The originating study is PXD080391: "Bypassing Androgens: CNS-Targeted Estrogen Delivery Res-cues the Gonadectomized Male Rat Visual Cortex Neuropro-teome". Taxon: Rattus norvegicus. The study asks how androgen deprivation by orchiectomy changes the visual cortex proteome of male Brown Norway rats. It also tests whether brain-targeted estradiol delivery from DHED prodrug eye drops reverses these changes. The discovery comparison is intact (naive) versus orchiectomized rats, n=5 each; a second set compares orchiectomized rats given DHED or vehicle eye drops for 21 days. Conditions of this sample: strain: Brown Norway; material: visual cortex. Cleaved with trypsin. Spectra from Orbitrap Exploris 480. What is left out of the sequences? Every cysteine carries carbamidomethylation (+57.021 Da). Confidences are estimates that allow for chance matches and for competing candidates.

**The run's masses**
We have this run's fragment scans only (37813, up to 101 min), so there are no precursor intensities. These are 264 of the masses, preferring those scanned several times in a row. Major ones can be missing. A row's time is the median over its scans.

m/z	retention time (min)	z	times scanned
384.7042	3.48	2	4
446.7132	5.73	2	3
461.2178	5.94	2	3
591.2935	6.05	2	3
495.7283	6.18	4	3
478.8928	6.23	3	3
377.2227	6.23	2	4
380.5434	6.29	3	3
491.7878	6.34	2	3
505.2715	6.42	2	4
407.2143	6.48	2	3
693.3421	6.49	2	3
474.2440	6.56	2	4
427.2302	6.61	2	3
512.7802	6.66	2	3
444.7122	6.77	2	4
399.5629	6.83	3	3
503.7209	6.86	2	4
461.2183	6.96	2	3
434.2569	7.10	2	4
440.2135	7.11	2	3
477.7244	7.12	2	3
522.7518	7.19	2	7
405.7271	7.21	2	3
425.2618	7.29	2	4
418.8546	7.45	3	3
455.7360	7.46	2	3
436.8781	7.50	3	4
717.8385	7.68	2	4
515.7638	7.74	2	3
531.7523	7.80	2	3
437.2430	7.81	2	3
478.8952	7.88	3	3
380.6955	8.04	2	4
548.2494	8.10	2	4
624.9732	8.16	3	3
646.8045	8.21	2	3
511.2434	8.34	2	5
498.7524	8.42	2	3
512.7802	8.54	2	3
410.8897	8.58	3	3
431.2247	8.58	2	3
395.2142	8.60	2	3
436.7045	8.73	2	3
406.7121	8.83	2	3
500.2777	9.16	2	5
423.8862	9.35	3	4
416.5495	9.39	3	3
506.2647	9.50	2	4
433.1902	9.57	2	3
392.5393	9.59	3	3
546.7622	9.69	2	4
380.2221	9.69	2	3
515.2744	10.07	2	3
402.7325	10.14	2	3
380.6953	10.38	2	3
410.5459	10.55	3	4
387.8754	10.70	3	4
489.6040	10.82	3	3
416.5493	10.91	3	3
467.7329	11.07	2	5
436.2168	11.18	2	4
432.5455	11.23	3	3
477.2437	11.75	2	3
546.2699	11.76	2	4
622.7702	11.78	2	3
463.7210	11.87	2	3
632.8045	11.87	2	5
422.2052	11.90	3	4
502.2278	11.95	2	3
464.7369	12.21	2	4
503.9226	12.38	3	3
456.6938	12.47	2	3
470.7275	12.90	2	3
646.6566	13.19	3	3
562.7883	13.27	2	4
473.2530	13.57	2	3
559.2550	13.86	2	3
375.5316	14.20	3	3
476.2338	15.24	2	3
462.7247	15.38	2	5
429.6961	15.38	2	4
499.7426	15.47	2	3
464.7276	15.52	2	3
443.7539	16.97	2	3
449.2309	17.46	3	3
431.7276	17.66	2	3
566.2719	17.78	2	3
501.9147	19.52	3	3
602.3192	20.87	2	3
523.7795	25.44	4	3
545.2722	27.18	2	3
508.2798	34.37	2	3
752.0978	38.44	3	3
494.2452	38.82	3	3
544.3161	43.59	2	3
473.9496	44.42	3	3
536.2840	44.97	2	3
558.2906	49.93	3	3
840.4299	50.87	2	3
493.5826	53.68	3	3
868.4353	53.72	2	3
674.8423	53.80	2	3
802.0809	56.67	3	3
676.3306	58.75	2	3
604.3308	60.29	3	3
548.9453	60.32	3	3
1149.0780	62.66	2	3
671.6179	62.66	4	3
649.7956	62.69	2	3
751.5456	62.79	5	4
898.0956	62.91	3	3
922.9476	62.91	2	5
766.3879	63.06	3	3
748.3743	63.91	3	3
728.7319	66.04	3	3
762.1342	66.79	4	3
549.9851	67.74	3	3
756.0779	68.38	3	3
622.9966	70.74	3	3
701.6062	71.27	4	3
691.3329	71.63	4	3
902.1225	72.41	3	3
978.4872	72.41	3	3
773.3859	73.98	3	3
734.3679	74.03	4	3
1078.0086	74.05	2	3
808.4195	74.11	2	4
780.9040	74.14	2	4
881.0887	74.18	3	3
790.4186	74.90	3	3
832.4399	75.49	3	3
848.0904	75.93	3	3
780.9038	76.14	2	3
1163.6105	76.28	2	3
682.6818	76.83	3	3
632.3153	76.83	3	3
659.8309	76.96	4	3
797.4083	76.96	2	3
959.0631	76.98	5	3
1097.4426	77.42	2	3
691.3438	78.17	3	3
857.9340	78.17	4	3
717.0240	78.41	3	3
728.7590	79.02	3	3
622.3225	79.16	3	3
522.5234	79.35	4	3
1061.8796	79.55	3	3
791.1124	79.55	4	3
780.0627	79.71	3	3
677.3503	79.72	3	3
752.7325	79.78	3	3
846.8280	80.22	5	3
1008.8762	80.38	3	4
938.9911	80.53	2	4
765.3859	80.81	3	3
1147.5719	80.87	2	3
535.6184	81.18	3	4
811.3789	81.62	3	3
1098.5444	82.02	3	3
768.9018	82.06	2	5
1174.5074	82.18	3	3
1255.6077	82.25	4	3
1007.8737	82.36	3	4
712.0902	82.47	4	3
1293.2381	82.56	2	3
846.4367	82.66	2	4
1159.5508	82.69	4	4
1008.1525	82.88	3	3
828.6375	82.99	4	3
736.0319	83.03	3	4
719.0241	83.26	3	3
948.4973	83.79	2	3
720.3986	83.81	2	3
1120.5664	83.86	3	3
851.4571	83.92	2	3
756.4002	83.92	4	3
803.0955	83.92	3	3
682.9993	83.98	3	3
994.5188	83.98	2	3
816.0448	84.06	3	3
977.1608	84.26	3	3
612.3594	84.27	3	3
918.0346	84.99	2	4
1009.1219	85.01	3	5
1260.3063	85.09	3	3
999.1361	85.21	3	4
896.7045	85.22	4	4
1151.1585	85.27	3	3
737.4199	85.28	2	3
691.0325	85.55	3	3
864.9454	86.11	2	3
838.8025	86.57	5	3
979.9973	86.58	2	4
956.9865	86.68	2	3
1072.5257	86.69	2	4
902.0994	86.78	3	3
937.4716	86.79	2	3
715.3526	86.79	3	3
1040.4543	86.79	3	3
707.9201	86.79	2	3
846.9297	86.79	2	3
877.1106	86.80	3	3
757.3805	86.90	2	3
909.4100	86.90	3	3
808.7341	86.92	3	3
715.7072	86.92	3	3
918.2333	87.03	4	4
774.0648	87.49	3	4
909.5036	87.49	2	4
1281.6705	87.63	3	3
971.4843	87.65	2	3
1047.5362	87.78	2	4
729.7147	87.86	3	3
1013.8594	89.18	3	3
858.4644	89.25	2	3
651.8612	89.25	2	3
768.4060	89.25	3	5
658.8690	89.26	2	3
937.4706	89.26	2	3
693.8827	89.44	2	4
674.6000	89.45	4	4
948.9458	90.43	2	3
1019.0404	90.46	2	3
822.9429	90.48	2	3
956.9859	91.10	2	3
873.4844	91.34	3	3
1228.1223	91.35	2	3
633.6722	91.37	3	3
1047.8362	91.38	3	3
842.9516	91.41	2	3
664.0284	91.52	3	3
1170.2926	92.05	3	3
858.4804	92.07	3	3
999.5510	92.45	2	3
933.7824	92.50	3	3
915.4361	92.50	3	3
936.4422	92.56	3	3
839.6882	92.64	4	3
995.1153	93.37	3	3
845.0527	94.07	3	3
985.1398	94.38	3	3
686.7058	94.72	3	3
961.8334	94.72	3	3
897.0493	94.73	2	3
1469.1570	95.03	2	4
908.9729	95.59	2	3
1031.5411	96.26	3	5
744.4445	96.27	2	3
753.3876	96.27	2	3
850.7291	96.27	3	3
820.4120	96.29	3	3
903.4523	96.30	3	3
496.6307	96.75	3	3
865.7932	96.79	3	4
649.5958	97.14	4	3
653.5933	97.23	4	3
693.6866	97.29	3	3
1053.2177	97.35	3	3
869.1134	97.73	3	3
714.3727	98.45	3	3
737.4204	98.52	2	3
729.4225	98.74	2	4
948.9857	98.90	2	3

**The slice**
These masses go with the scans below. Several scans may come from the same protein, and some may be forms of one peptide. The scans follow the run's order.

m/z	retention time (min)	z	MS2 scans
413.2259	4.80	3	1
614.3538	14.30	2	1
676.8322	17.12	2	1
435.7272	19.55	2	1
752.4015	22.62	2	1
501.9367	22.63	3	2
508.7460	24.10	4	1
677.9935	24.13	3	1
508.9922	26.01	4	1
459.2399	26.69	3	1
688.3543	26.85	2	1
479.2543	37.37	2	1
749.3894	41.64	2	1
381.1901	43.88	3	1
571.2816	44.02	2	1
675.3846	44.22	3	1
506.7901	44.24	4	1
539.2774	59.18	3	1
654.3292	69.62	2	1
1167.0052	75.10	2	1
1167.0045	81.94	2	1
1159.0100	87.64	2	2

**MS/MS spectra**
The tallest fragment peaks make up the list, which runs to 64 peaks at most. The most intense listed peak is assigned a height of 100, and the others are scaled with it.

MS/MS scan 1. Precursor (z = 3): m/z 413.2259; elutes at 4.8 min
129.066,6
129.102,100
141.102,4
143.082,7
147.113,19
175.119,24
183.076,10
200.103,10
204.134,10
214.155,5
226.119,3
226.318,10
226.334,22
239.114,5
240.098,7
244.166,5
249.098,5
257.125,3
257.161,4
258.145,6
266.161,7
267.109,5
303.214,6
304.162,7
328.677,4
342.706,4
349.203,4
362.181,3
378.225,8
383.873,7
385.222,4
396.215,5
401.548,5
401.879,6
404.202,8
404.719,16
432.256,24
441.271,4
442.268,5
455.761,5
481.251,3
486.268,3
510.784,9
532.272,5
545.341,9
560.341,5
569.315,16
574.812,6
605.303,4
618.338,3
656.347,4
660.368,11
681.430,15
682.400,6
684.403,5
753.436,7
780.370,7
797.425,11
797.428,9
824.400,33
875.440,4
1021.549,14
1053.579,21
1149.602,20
Proposed sequence: AQQLHKEQQK 99%
Labelled peaks:
147.11 y1+
532.27 y4+
660.37 y5+
797.43 y6+
455.76 y7++
200.10 b2+
129.10 y1-H2O+
257.16 y2-H2O+
258.15 y2-NH3+
385.22 y3-H2O+
1021.55 y8-NH3+
510.78 y8-H2O++
1149.60 y9-NH3+
574.81 y9-H2O++
183.08 b2-NH3+

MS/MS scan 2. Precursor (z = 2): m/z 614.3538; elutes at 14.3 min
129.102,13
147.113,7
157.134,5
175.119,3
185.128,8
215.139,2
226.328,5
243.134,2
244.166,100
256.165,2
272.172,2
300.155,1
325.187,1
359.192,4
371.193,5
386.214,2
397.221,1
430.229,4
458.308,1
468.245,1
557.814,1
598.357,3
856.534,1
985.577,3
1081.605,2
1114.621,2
Proposed sequence: IEETNRPLKK 90%
Labelled peaks:
147.11 y1+
856.53 y7+
985.58 y8+
1114.62 y9+
557.81 y9++
243.13 b2+
1081.61 b9+
129.10 y1-H2O+
215.14 a2+

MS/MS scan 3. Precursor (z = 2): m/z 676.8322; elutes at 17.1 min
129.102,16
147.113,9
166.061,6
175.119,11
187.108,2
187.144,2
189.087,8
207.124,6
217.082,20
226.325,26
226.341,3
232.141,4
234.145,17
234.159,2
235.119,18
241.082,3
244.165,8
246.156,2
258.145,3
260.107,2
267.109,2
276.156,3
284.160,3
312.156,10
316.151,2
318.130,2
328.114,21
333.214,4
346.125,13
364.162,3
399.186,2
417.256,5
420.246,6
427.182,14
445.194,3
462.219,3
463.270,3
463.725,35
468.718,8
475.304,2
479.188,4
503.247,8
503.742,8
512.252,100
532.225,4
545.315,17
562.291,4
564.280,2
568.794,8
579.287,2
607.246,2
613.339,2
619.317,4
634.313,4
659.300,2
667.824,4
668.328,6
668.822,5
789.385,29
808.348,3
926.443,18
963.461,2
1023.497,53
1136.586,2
Proposed sequence: DTLPHEDQGKGR 99%
Labelled peaks:
175.12 y1+
232.14 y2+
417.26 y4+
545.32 y5+
789.39 y7+
926.44 y8+
463.73 y8++
1023.50 y9+
512.25 y9++
1136.59 y10+
568.79 y10++
619.32 y11++
217.08 b2+
564.28 b5+
808.35 b7+
503.25 y9-H2O++
503.74 y9-NH3++
312.16 b3-H2O+
189.09 a2+
667.82 p-H2O++
207.12 int(PH-CO)
235.12 int(PH)
267.11 int(HE)
364.16 int(PHE)
479.19 int(PHED)
607.25 int(PHEDQ)
668.33 p-H2O++ M+1

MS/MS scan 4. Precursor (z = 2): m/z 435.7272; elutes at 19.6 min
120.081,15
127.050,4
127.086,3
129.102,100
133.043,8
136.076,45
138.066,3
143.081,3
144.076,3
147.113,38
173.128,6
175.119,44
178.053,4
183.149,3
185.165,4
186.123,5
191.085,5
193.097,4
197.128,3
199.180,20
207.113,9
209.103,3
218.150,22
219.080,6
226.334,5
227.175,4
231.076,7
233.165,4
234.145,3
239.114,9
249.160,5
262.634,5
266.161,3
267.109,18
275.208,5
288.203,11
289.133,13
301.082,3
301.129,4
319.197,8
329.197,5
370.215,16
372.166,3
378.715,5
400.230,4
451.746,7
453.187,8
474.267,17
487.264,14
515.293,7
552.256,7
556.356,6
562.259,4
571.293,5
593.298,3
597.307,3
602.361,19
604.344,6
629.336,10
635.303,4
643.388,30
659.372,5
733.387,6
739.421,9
Proposed sequence: HEWVTAK 99%
Labelled peaks:
147.11 y1+
218.15 y2+
319.20 y3+
604.34 y5+
733.39 y6+
267.11 b2+
453.19 b3+
552.26 b4+
129.10 y1-H2O+
239.11 a2+

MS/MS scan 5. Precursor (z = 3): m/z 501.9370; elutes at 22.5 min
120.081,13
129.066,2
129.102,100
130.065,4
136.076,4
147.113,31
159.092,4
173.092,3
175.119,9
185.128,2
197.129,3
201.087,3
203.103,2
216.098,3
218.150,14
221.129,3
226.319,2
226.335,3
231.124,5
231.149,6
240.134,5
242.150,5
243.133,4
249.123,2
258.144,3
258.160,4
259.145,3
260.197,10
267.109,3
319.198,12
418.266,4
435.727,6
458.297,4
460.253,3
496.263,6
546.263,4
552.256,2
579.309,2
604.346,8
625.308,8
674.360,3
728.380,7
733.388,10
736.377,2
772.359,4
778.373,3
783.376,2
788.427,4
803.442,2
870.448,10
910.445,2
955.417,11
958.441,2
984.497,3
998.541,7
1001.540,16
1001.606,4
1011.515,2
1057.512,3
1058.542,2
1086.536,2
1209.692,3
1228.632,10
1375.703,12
Compared with scan 4, the neutral mass is about 633.35 Da heavier. Shared peaks include scan 4's y1+, y2+, y3+, y5+ and y6+. Shifted by that mass: scan 4's b3+ to 1086.54 (b8+ here).
Proposed sequence: KFTEKHEWVTAK 99%
Labelled peaks:
147.11 y1+
218.15 y2+
319.20 y3+
418.27 y4+
604.35 y5+
733.39 y6+
870.45 y7+
435.73 y7++
998.54 y8+
1228.63 y10+
1375.70 y11+
1086.54 b8+
129.10 y1-H2O+
258.16 b2-H2O+
259.15 b2-NH3+
1058.54 a8+
496.26 p-NH3+++
552.26 int(HEWV)
120.08 F immonium
159.09 W immonium

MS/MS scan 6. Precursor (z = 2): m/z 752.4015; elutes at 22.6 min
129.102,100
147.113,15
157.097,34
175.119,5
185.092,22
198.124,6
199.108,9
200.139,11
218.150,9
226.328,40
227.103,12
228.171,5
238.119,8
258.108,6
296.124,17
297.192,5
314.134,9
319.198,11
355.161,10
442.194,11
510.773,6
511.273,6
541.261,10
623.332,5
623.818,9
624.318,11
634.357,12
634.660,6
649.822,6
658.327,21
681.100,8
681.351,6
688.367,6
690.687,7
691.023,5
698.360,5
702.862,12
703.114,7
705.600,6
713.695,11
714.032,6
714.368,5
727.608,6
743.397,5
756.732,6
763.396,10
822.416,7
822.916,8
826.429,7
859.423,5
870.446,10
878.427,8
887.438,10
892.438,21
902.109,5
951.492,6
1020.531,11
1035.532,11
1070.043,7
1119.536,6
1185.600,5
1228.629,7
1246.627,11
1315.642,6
The same neutral mass as scan 5, in a different charge state and at about the same time. The peaks in common include scan 5's y1+, y2+, y3+, y7+ and y10+.
Proposed sequence: KFTEKHEWVTAK 90%
Labelled peaks:
147.11 y1+
218.15 y2+
319.20 y3+
870.45 y7+
1228.63 y10+
634.36 b5+
1185.60 b9+
129.10 y1-H2O+
200.14 y2-H2O+
743.40 p-H2O++

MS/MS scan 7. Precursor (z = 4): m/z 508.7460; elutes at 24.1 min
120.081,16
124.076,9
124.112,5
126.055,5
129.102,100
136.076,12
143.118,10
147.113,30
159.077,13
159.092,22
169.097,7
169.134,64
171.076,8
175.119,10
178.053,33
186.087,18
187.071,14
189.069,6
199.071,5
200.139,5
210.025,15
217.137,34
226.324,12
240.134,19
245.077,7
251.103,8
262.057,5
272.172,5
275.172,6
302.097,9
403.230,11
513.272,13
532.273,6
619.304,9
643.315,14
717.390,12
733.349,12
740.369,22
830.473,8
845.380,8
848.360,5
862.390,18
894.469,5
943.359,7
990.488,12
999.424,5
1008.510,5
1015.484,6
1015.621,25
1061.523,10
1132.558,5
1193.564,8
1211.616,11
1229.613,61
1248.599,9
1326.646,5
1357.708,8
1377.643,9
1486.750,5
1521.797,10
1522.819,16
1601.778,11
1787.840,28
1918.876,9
Proposed sequence: LMGEDEKPAAKENSEGAGAK 99%
Labelled peaks:
147.11 y1+
275.17 y3+
403.23 y5+
532.27 y6+
619.30 y7+
733.35 y8+
862.39 y9+
990.49 y10+
1061.52 y11+
1132.56 y12+
1229.61 y13+
1357.71 y14+
1486.75 y15+
1601.78 y16+
1787.84 y18+
1918.88 y19+
129.10 y1-H2O+
200.14 y2-H2O+
217.14 a2+
186.09 int(GAG)
240.13 int(PAA)
302.10 int(GED)

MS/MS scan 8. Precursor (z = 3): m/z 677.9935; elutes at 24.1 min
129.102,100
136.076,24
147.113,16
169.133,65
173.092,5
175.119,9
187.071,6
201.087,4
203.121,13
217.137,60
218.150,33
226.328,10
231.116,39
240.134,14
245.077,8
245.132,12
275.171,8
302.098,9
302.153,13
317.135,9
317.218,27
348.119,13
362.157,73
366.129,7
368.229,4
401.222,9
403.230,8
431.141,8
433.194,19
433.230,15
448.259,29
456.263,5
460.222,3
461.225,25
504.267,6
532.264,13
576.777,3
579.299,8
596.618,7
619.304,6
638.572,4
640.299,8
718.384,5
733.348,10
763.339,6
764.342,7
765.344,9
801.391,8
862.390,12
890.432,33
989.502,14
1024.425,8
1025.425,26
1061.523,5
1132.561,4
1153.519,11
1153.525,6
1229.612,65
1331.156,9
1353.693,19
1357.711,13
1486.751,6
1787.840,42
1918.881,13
Same neutral mass as scan 7, in a different charge state and at about the same time. Recurring here: that scan's y9+, y11+, y12+, y13+, y14+, y15+, y18+ and y19+.
Proposed sequence: LMGEDEKPAAKENSEGAGAK 99%
Labelled peaks:
147.11 y1+
218.15 y2+
275.17 y3+
403.23 y5+
619.30 y7+
733.35 y8+
862.39 y9+
1061.52 y11+
1132.56 y12+
1229.61 y13+
1357.71 y14+
1486.75 y15+
801.39 y16++
1787.84 y18+
596.62 y18+++
1918.88 y19+
640.30 y19+++
245.13 b2+
302.15 b3+
129.10 y1-H2O+
217.14 a2+
240.13 int(PAA)
302.10 int(GED)
368.23 int(KPAA)
431.14 int(GEDE)

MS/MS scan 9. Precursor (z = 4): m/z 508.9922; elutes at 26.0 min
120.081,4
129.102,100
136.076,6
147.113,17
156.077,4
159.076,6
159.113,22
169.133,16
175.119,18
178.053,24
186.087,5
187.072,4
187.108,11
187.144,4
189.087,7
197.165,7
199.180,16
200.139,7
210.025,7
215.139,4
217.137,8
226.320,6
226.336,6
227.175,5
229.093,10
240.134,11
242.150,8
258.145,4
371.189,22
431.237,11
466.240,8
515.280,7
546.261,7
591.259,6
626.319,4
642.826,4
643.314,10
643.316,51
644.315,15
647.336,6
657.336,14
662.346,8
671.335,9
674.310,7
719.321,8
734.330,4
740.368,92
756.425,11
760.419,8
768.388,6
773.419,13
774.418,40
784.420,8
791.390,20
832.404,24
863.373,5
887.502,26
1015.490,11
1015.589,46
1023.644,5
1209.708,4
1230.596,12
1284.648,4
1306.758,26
Against scan 8, the neutral mass is about 0.98 Da heavier. Recurring here: that scan's y1+. Shifted by that mass: scan 8's y8+ to 734.33, y9+ to 863.37, y13+ to 1230.60.
Proposed sequence: LMGEDEKPAAKEN[Deamidated]SEGAGAK 55% / another sequence or form 45%
Labelled peaks:
147.11 y1+
734.33 y8+
863.37 y9+
1230.60 y13+
129.10 y1-H2O+
200.14 y2-H2O+
258.15 y3-NH3+
671.34 y14-NH3++
217.14 a2+

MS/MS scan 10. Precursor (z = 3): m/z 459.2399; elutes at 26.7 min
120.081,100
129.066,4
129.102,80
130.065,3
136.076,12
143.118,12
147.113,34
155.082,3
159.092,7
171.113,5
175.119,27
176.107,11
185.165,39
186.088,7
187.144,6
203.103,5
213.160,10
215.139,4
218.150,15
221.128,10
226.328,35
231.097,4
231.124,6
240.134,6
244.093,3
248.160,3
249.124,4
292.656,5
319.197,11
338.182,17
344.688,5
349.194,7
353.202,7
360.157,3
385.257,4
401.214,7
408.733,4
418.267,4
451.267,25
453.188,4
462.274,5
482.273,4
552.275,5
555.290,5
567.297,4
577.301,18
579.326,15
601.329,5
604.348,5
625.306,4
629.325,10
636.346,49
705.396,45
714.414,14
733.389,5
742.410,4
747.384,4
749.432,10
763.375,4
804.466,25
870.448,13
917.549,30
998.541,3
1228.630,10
Against scan 6, the neutral mass is about 128.09 Da lighter. The peaks in common include that scan's y1+, y2+, y3+, y7+ and y10+.
Proposed sequence: FTEKHEWVTAK 99%
Labelled peaks:
147.11 y1+
218.15 y2+
319.20 y3+
418.27 y4+
604.35 y5+
733.39 y6+
870.45 y7+
998.54 y8+
1228.63 y10+
249.12 b2+
129.10 y1-H2O+
555.29 y9-H2O++
360.16 b3-H2O+
625.31 b5-H2O+
221.13 a2+
453.19 int(HEW)
120.08 F immonium
159.09 W immonium
Looks chimeric with: KKNEELGQLYR [z=3] - y1+ 175.12, y2+ 338.18, y3+ 451.27, y4+ 579.33, b5+ 629.33, y5+ 636.35, b6+ 742.41, y6+ 749.43

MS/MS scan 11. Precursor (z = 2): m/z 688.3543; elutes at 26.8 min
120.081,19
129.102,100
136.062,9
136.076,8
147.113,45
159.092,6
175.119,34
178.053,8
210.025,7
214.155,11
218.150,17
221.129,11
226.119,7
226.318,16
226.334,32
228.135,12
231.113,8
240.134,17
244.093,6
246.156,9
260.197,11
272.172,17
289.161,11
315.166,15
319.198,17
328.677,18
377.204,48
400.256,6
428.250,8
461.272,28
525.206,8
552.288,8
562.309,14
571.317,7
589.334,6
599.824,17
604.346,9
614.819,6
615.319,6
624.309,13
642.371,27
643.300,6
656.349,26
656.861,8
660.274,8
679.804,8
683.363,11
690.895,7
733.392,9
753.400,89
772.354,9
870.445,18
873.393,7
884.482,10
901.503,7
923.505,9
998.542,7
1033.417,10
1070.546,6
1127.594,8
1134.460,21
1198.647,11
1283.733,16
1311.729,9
Same neutral mass as scan 10, in a different charge state and at about the same time. Shared peaks include scan 10's y1+, y2+, y3+, y5+, y6+, y7+ and y8+.
Proposed sequence: FTEKHEWVTAK 99%
Labelled peaks:
147.11 y1+
218.15 y2+
319.20 y3+
604.35 y5+
733.39 y6+
870.45 y7+
998.54 y8+
1127.59 y9+
614.82 y10++
129.10 y1-H2O+
400.26 y4-H2O+
231.11 b2-H2O+
221.13 a2+
120.08 F immonium
159.09 W immonium
615.32 y10++ M+1

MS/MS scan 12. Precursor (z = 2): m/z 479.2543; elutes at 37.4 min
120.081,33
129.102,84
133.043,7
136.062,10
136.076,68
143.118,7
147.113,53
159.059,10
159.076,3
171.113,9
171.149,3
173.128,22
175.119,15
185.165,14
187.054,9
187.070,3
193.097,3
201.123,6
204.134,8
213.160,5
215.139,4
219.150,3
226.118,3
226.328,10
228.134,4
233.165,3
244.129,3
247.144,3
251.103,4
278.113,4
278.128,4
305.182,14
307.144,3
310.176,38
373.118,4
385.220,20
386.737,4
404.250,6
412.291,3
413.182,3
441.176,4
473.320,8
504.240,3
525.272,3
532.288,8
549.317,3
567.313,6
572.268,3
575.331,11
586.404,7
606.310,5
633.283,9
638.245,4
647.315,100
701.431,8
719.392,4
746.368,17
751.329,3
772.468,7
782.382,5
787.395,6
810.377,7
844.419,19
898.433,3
Proposed sequence: LGGYYVTGK 99%
Labelled peaks:
147.11 y1+
204.13 y2+
305.18 y3+
404.25 y4+
567.31 y5+
787.40 y7+
844.42 y8+
171.11 b2+
228.13 b3+
129.10 y1-H2O+
143.12 a2+
278.11 int(GGY)
441.18 int(GGYY)
136.08 Y immonium
Looks chimeric with: RLDFDYK [z=2] - y2+ 310.18, b3+ 385.22, b4+ 532.29, y4+ 572.27, b5+ 647.32, b6+ 810.38

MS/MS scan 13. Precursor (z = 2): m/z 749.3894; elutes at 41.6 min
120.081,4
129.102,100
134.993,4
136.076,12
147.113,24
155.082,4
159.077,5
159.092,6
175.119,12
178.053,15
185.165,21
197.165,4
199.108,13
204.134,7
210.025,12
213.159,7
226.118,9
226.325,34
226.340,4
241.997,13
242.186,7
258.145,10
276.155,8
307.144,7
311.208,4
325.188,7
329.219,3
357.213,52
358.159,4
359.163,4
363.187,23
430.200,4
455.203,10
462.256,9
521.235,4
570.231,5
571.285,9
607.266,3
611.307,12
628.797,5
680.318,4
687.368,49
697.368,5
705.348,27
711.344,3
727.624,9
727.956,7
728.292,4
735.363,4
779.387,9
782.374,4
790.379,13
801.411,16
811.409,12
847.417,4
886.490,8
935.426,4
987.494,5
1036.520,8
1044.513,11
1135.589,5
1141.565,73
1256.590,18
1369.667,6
Proposed sequence: KLDPGWNPQVSEK 99%
Labelled peaks:
147.11 y1+
276.16 y2+
363.19 y3+
462.26 y4+
687.37 y6+
801.41 y7+
987.49 y8+
1044.51 y9+
1141.57 y10+
571.29 y10++
1256.59 y11+
628.80 y11++
1369.67 y12+
242.19 b2+
357.21 b3+
697.37 b6+
811.41 b7+
1036.52 b9+
1135.59 b10+
129.10 y1-H2O+
258.15 y2-H2O+
329.22 a3+
155.08 int(PG)
226.12 int(PQ)
325.19 int(PQV)
455.20 int(PGWN)
680.32 int(PGWNPQ)
159.09 W immonium

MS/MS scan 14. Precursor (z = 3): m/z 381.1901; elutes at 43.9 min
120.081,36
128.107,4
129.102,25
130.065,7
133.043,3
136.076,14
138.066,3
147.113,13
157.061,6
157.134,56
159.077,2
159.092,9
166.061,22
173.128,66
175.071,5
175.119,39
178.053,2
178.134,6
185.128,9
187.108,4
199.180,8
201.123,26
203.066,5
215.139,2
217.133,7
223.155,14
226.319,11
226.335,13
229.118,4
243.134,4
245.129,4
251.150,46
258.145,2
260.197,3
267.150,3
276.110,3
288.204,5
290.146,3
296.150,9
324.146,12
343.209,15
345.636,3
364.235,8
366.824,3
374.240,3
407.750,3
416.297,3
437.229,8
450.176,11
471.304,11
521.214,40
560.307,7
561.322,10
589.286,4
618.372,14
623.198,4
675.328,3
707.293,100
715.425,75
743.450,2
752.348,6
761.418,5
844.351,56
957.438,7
Proposed sequence: ALLHWACDR 99%
Labelled peaks:
175.12 y1+
290.15 y2+
450.18 y3+
521.21 y4+
707.29 y5+
844.35 y6+
957.44 y7+
185.13 b2+
345.64 y5-NH3++
157.13 a2+
364.24 int(LLH)
437.23 int(LHW)
133.04 C(cam) immonium
159.09 W immonium
Looks chimeric with: SIEVPFKPAR [z=3] - b2+ 201.12, y3+ 343.21, y4+ 471.30, y5+ 618.37, y6+ 715.43

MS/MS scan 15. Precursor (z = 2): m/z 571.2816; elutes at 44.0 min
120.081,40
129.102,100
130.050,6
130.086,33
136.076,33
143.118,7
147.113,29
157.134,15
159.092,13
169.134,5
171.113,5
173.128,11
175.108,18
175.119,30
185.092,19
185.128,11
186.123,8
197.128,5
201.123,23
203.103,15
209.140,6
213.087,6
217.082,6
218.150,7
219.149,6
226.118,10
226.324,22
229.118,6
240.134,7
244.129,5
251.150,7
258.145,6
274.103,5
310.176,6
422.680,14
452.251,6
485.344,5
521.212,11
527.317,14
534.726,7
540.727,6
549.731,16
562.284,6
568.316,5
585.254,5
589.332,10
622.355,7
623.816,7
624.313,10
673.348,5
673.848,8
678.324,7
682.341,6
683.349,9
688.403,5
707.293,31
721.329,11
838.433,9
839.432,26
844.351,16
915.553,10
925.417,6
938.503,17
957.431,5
The same neutral mass as scan 14, at another charge and at about the same time. Shared peaks include that scan's b2+, y1+, y4+, y5+, y6+ and y7+.
Proposed sequence: ALLHWACDR 99%
Labelled peaks:
175.12 y1+
521.21 y4+
707.29 y5+
844.35 y6+
422.68 y6++
957.43 y7+
185.13 b2+
157.13 a2+
159.09 W immonium

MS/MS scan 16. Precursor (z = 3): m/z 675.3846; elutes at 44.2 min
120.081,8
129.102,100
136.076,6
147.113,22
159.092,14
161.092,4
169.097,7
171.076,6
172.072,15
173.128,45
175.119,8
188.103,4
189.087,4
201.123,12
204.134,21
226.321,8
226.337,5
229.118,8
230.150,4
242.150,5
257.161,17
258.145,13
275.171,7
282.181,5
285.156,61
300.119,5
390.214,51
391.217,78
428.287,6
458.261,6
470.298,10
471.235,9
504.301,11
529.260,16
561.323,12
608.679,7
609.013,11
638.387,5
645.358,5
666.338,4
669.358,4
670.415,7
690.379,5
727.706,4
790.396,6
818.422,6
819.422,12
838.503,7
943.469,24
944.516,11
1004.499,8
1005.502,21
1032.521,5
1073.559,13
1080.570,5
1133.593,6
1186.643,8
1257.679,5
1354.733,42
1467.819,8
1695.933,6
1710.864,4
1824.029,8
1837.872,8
Proposed sequence: TVKEVLPALEGNKEQIQK 99%
Labelled peaks:
147.11 y1+
275.17 y2+
645.36 y5+
944.52 y8+
1073.56 y9+
1186.64 y10+
1257.68 y11+
1354.73 y12+
1467.82 y13+
1695.93 y15+
1824.03 y16+
608.68 y16+++
201.12 b2+
458.26 b4+
670.42 b6+
838.50 b8+
129.10 y1-H2O+
257.16 y2-H2O+
258.15 y2-NH3+
669.36 y12-NH3++
173.13 a2+
282.18 int(LPA)
470.30 int(KEVL)
609.01 y16+++ M+1

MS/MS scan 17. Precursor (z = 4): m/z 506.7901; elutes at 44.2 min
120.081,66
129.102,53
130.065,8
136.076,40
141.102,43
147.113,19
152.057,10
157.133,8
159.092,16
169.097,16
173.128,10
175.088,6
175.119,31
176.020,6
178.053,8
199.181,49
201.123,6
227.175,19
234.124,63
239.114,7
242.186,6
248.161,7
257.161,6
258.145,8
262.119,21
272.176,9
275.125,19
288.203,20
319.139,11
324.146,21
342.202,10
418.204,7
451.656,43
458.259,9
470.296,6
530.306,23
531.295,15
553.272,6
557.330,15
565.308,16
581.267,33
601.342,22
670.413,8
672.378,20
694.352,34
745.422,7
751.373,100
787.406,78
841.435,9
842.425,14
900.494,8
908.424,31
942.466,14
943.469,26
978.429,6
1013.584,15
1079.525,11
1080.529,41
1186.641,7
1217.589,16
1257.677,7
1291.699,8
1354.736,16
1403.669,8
Same neutral mass as scan 16, in a different charge state and at about the same time. Recurring here: that scan's b2+, b4+, b6+, y1+, y10+, y11+ and y12+.
Proposed sequence: TVKEVLPALEGNKEQIQK 90%
Labelled peaks:
147.11 y1+
1186.64 y10+
1257.68 y11+
1354.74 y12+
201.12 b2+
458.26 b4+
557.33 b5+
670.41 b6+
129.10 y1-H2O+
257.16 y2-H2O+
258.15 y2-NH3+
173.13 a2+
Looks chimeric with: NFGLYNER [z=2] - y1+ 175.12, b2+ 262.12, b3+ 319.14, y3+ 418.20, y4+ 581.27, y5+ 694.35, y6+ 751.37

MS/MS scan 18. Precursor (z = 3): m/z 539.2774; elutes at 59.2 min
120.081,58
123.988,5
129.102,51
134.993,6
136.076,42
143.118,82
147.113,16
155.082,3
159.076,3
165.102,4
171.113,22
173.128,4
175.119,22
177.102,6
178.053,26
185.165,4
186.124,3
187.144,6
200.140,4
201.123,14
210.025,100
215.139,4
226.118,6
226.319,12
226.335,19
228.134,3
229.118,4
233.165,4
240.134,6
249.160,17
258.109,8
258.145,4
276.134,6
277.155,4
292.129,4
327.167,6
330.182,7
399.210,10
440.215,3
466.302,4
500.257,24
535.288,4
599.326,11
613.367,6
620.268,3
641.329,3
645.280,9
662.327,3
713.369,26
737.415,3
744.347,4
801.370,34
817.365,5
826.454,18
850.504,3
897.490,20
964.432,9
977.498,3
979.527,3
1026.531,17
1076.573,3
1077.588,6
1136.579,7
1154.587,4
Proposed sequence: GLSGFQEALNVTSHR 99%
Labelled peaks:
175.12 y1+
399.21 y3+
500.26 y4+
599.33 y5+
713.37 y6+
826.45 y7+
897.49 y8+
1026.53 y9+
1154.59 y10+
171.11 b2+
258.15 b3+
1136.58 y10-H2O+
240.13 b3-H2O+
143.12 a2+
292.13 int(SGF)
120.08 F immonium
Looks chimeric with: LYGVYCFR [z=2] - b2+ 277.16, y4+ 645.28, y5+ 744.35, y6+ 801.37, y7+ 964.43

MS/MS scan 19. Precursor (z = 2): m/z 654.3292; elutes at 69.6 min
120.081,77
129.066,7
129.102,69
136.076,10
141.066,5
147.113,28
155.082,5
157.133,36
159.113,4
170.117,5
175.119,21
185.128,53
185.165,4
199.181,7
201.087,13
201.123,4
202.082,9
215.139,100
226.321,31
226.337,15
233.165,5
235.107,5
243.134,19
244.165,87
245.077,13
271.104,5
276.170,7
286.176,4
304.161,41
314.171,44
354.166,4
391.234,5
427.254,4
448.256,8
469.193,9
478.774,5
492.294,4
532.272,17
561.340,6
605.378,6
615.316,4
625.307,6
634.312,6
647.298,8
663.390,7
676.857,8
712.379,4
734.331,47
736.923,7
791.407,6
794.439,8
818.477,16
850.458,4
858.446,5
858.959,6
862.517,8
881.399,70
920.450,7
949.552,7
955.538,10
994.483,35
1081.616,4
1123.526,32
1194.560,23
Proposed sequence: IAELFSDLDER 99%
Labelled peaks:
175.12 y1+
304.16 y2+
532.27 y4+
647.30 y5+
734.33 y6+
881.40 y7+
994.48 y8+
1123.53 y9+
1194.56 y10+
185.13 b2+
314.17 b3+
427.25 b4+
157.13 a2+
286.18 a3+
201.09 int(AE)
235.11 int(FS)
245.08 int(DE)
120.08 F immonium
Looks chimeric with: ELEDFKLQHGSILGFPK [z=3] - y1+ 147.11, b2+ 243.13, y2+ 244.17, y3+ 391.23, y4+ 448.26, y5+ 561.34, y8+ 818.48, y9+ 955.54

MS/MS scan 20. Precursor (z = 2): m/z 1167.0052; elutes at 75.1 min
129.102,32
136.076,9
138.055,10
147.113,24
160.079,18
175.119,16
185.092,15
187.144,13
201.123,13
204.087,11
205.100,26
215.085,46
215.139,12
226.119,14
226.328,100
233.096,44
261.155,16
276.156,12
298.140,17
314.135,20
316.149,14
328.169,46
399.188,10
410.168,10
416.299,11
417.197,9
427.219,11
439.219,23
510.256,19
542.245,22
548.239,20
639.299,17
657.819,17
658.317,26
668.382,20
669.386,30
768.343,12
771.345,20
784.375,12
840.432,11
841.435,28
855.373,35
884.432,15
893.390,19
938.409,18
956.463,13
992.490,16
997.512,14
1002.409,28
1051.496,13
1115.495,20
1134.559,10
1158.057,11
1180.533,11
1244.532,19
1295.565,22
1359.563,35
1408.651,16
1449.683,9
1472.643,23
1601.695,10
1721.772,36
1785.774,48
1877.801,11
Proposed sequence: MTLSDPSELDELM[Oxidation]SEEAYEK 99%
Labelled peaks:
147.11 y1+
276.16 y2+
439.22 y3+
510.26 y4+
639.30 y5+
768.34 y6+
855.37 y7+
1002.41 y8+
1115.50 y9+
1244.53 y10+
1359.56 y11+
1472.64 y12+
1601.70 y13+
1785.77 y15+
893.39 y15++
233.10 b2+
548.24 b5+
129.10 y1-H2O+
938.41 y8-CH4SO+
1051.50 y9-CH4SO+
1180.53 y10-CH4SO+
1295.57 y11-CH4SO+
1408.65 y12-CH4SO+
1721.77 y15-CH4SO+
215.09 b2-H2O+
328.17 b3-H2O+
205.10 a2+
185.09 int(PS)
187.14 int(TL-CO)
201.12 int(LS)
215.14 int(TL)
298.14 int(LSD-H2O)
314.14 int(PSE)
316.15 int(LSD)
417.20 int(TLSD)
427.22 int(PSEL)
542.25 int(PSELD)
136.08 Y immonium

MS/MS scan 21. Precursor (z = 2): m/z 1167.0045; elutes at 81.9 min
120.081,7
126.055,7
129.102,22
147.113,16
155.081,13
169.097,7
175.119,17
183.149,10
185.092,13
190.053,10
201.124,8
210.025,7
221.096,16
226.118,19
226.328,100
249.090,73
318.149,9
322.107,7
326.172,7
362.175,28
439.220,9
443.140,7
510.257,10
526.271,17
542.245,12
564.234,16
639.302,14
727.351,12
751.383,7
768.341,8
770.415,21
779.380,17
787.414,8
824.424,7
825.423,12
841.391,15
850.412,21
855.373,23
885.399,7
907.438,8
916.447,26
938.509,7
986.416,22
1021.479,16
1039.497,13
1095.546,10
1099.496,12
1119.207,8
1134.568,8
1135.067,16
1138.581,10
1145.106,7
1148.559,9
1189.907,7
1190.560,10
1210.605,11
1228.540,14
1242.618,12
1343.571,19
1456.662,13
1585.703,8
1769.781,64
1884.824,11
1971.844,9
The same precursor as scan 20, but 7 min later. A modification may sit on another residue here, which would move the fragments between the two sites. The peaks in common include that scan's y1+, y3+, y4+, y5+, y6+ and y7+.
Proposed sequence: M[Oxidation]TLSDPSELDELMSEEAYEK 99%
Labelled peaks:
147.11 y1+
439.22 y3+
510.26 y4+
639.30 y5+
768.34 y6+
855.37 y7+
986.42 y8+
1099.50 y9+
1228.54 y10+
1343.57 y11+
1456.66 y12+
1585.70 y13+
1769.78 y15+
885.40 y15++
1884.82 y16+
1971.84 y17+
249.09 b2+
362.18 b3+
564.23 b5+
129.10 y1-H2O+
185.09 b2-CH4SO+
221.10 a2+
542.25 int(PSELD)

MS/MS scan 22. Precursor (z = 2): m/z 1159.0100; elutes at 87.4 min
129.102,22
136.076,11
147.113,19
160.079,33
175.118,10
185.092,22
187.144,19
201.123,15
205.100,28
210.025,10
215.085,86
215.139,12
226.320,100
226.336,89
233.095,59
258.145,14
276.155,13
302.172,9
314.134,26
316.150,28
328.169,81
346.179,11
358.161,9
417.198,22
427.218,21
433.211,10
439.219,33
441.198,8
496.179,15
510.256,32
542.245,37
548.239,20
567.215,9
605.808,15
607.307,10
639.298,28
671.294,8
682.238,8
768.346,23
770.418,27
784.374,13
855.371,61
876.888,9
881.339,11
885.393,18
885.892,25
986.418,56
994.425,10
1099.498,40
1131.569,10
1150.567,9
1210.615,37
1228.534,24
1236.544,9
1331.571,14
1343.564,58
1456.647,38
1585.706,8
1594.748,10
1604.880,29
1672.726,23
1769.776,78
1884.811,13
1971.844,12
Relative to scan 21, the neutral mass is about 15.99 Da lighter. Shared peaks include that scan's y10+, y11+, y12+, y13+, y15+, y15++, y16+ and y17+. Shifted by that mass: scan 21's b2+ to 233.10, b3+ to 346.18, b5+ to 548.24.
Proposed sequence: MTLSDPSELDELMSEEAYEK 99%
Labelled peaks:
147.11 y1+
276.16 y2+
439.22 y3+
510.26 y4+
639.30 y5+
768.35 y6+
855.37 y7+
986.42 y8+
1099.50 y9+
1228.53 y10+
1343.56 y11+
1456.65 y12+
1585.71 y13+
1672.73 y14+
1769.78 y15+
885.39 y15++
1884.81 y16+
1971.84 y17+
233.10 b2+
346.18 b3+
433.21 b4+
548.24 b5+
129.10 y1-H2O+
258.15 y2-H2O+
215.09 b2-H2O+
328.17 b3-H2O+
205.10 a2+
185.09 int(PS)
187.14 int(TL-CO)
201.12 int(LS)
215.14 int(TL)
302.17 int(TLS)
314.13 int(PSE)
316.15 int(LSD)
358.16 int(ELD)
417.20 int(TLSD)
427.22 int(PSEL)
542.25 int(PSELD)
136.08 Y immonium
885.89 y15++ M+1

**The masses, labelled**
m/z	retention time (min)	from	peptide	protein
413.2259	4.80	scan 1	AQQLHKEQQK	Coa7
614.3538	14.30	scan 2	IEETNRPLKK	Tnik
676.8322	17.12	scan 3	DTLPHEDQGKGR	Serpina3k
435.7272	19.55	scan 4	HEWVTAK	Gcsh
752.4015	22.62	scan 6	KFTEKHEWVTAK	Gcsh
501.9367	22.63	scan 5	KFTEKHEWVTAK	Gcsh
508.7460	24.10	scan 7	LMGEDEKPAAKENSEGAGAK	Pfdn2
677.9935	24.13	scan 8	LMGEDEKPAAKENSEGAGAK	Pfdn2
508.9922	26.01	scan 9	LMGEDEKPAAKEN[Deamidated]SEGAGAK (uncertain)	Pfdn2, if the peptide is right
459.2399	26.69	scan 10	FTEKHEWVTAK	Gcsh
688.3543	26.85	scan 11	FTEKHEWVTAK	Gcsh
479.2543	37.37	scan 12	LGGYYVTGK	Coa7
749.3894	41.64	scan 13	KLDPGWNPQVSEK	Acbd6
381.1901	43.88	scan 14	ALLHWACDR	Acbd6
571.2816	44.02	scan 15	ALLHWACDR	Acbd6
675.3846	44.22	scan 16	TVKEVLPALEGNKEQIQK	Pfdn2
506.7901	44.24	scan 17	TVKEVLPALEGNKEQIQK	Pfdn2
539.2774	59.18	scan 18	GLSGFQEALNVTSHR	Tnik
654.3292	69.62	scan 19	IAELFSDLDER	a variant or close relative of Serpina3k
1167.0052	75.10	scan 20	MTLSDPSELDELM[Oxidation]SEEAYEK	Gcsh
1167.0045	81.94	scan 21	M[Oxidation]TLSDPSELDELMSEEAYEK	Gcsh
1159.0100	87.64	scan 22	MTLSDPSELDELMSEEAYEK	Gcsh

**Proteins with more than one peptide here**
- Scans 1 and 12: 2 peptides of Cytochrome c oxidase assembly factor 7 (Coa7, A6JYU7). These scans cover residues 74-82 and 214-223 of its 231 residues.
- Scans 2 and 18: 2 peptides of non-specific serine/threonine protein kinase (Tnik, A0A0G2K490). These scans cover residues 618-632 and 816-825 of its 1360 residues.
- Scans 3 and 19: 2 peptides of Serine protease inhibitor A3K (Serpina3k, P05545) or of its close relatives.
- Scans 4, 5, 6, 10, 11, 20, 21 and 22: 4 peptides of Glycine cleavage system H protein, mitochondrial (Gcsh, Q5I0P2). These scans cover residues 49-60 and 144-163 of its 170 residues.
- Scans 7, 8, 16 and 17: 2 peptides of Prefoldin subunit 2 (Pfdn2, B0BN18). These scans cover residues 82-99 and 126-145 of its 154 residues. Scan 9 may belong here too.
- Scans 13, 14 and 15: 2 peptides of Acyl-CoA-binding domain-containing protein 6 (Acbd6, Q5RJK8). These scans cover residues 120-132 and 194-202 of its 282 residues.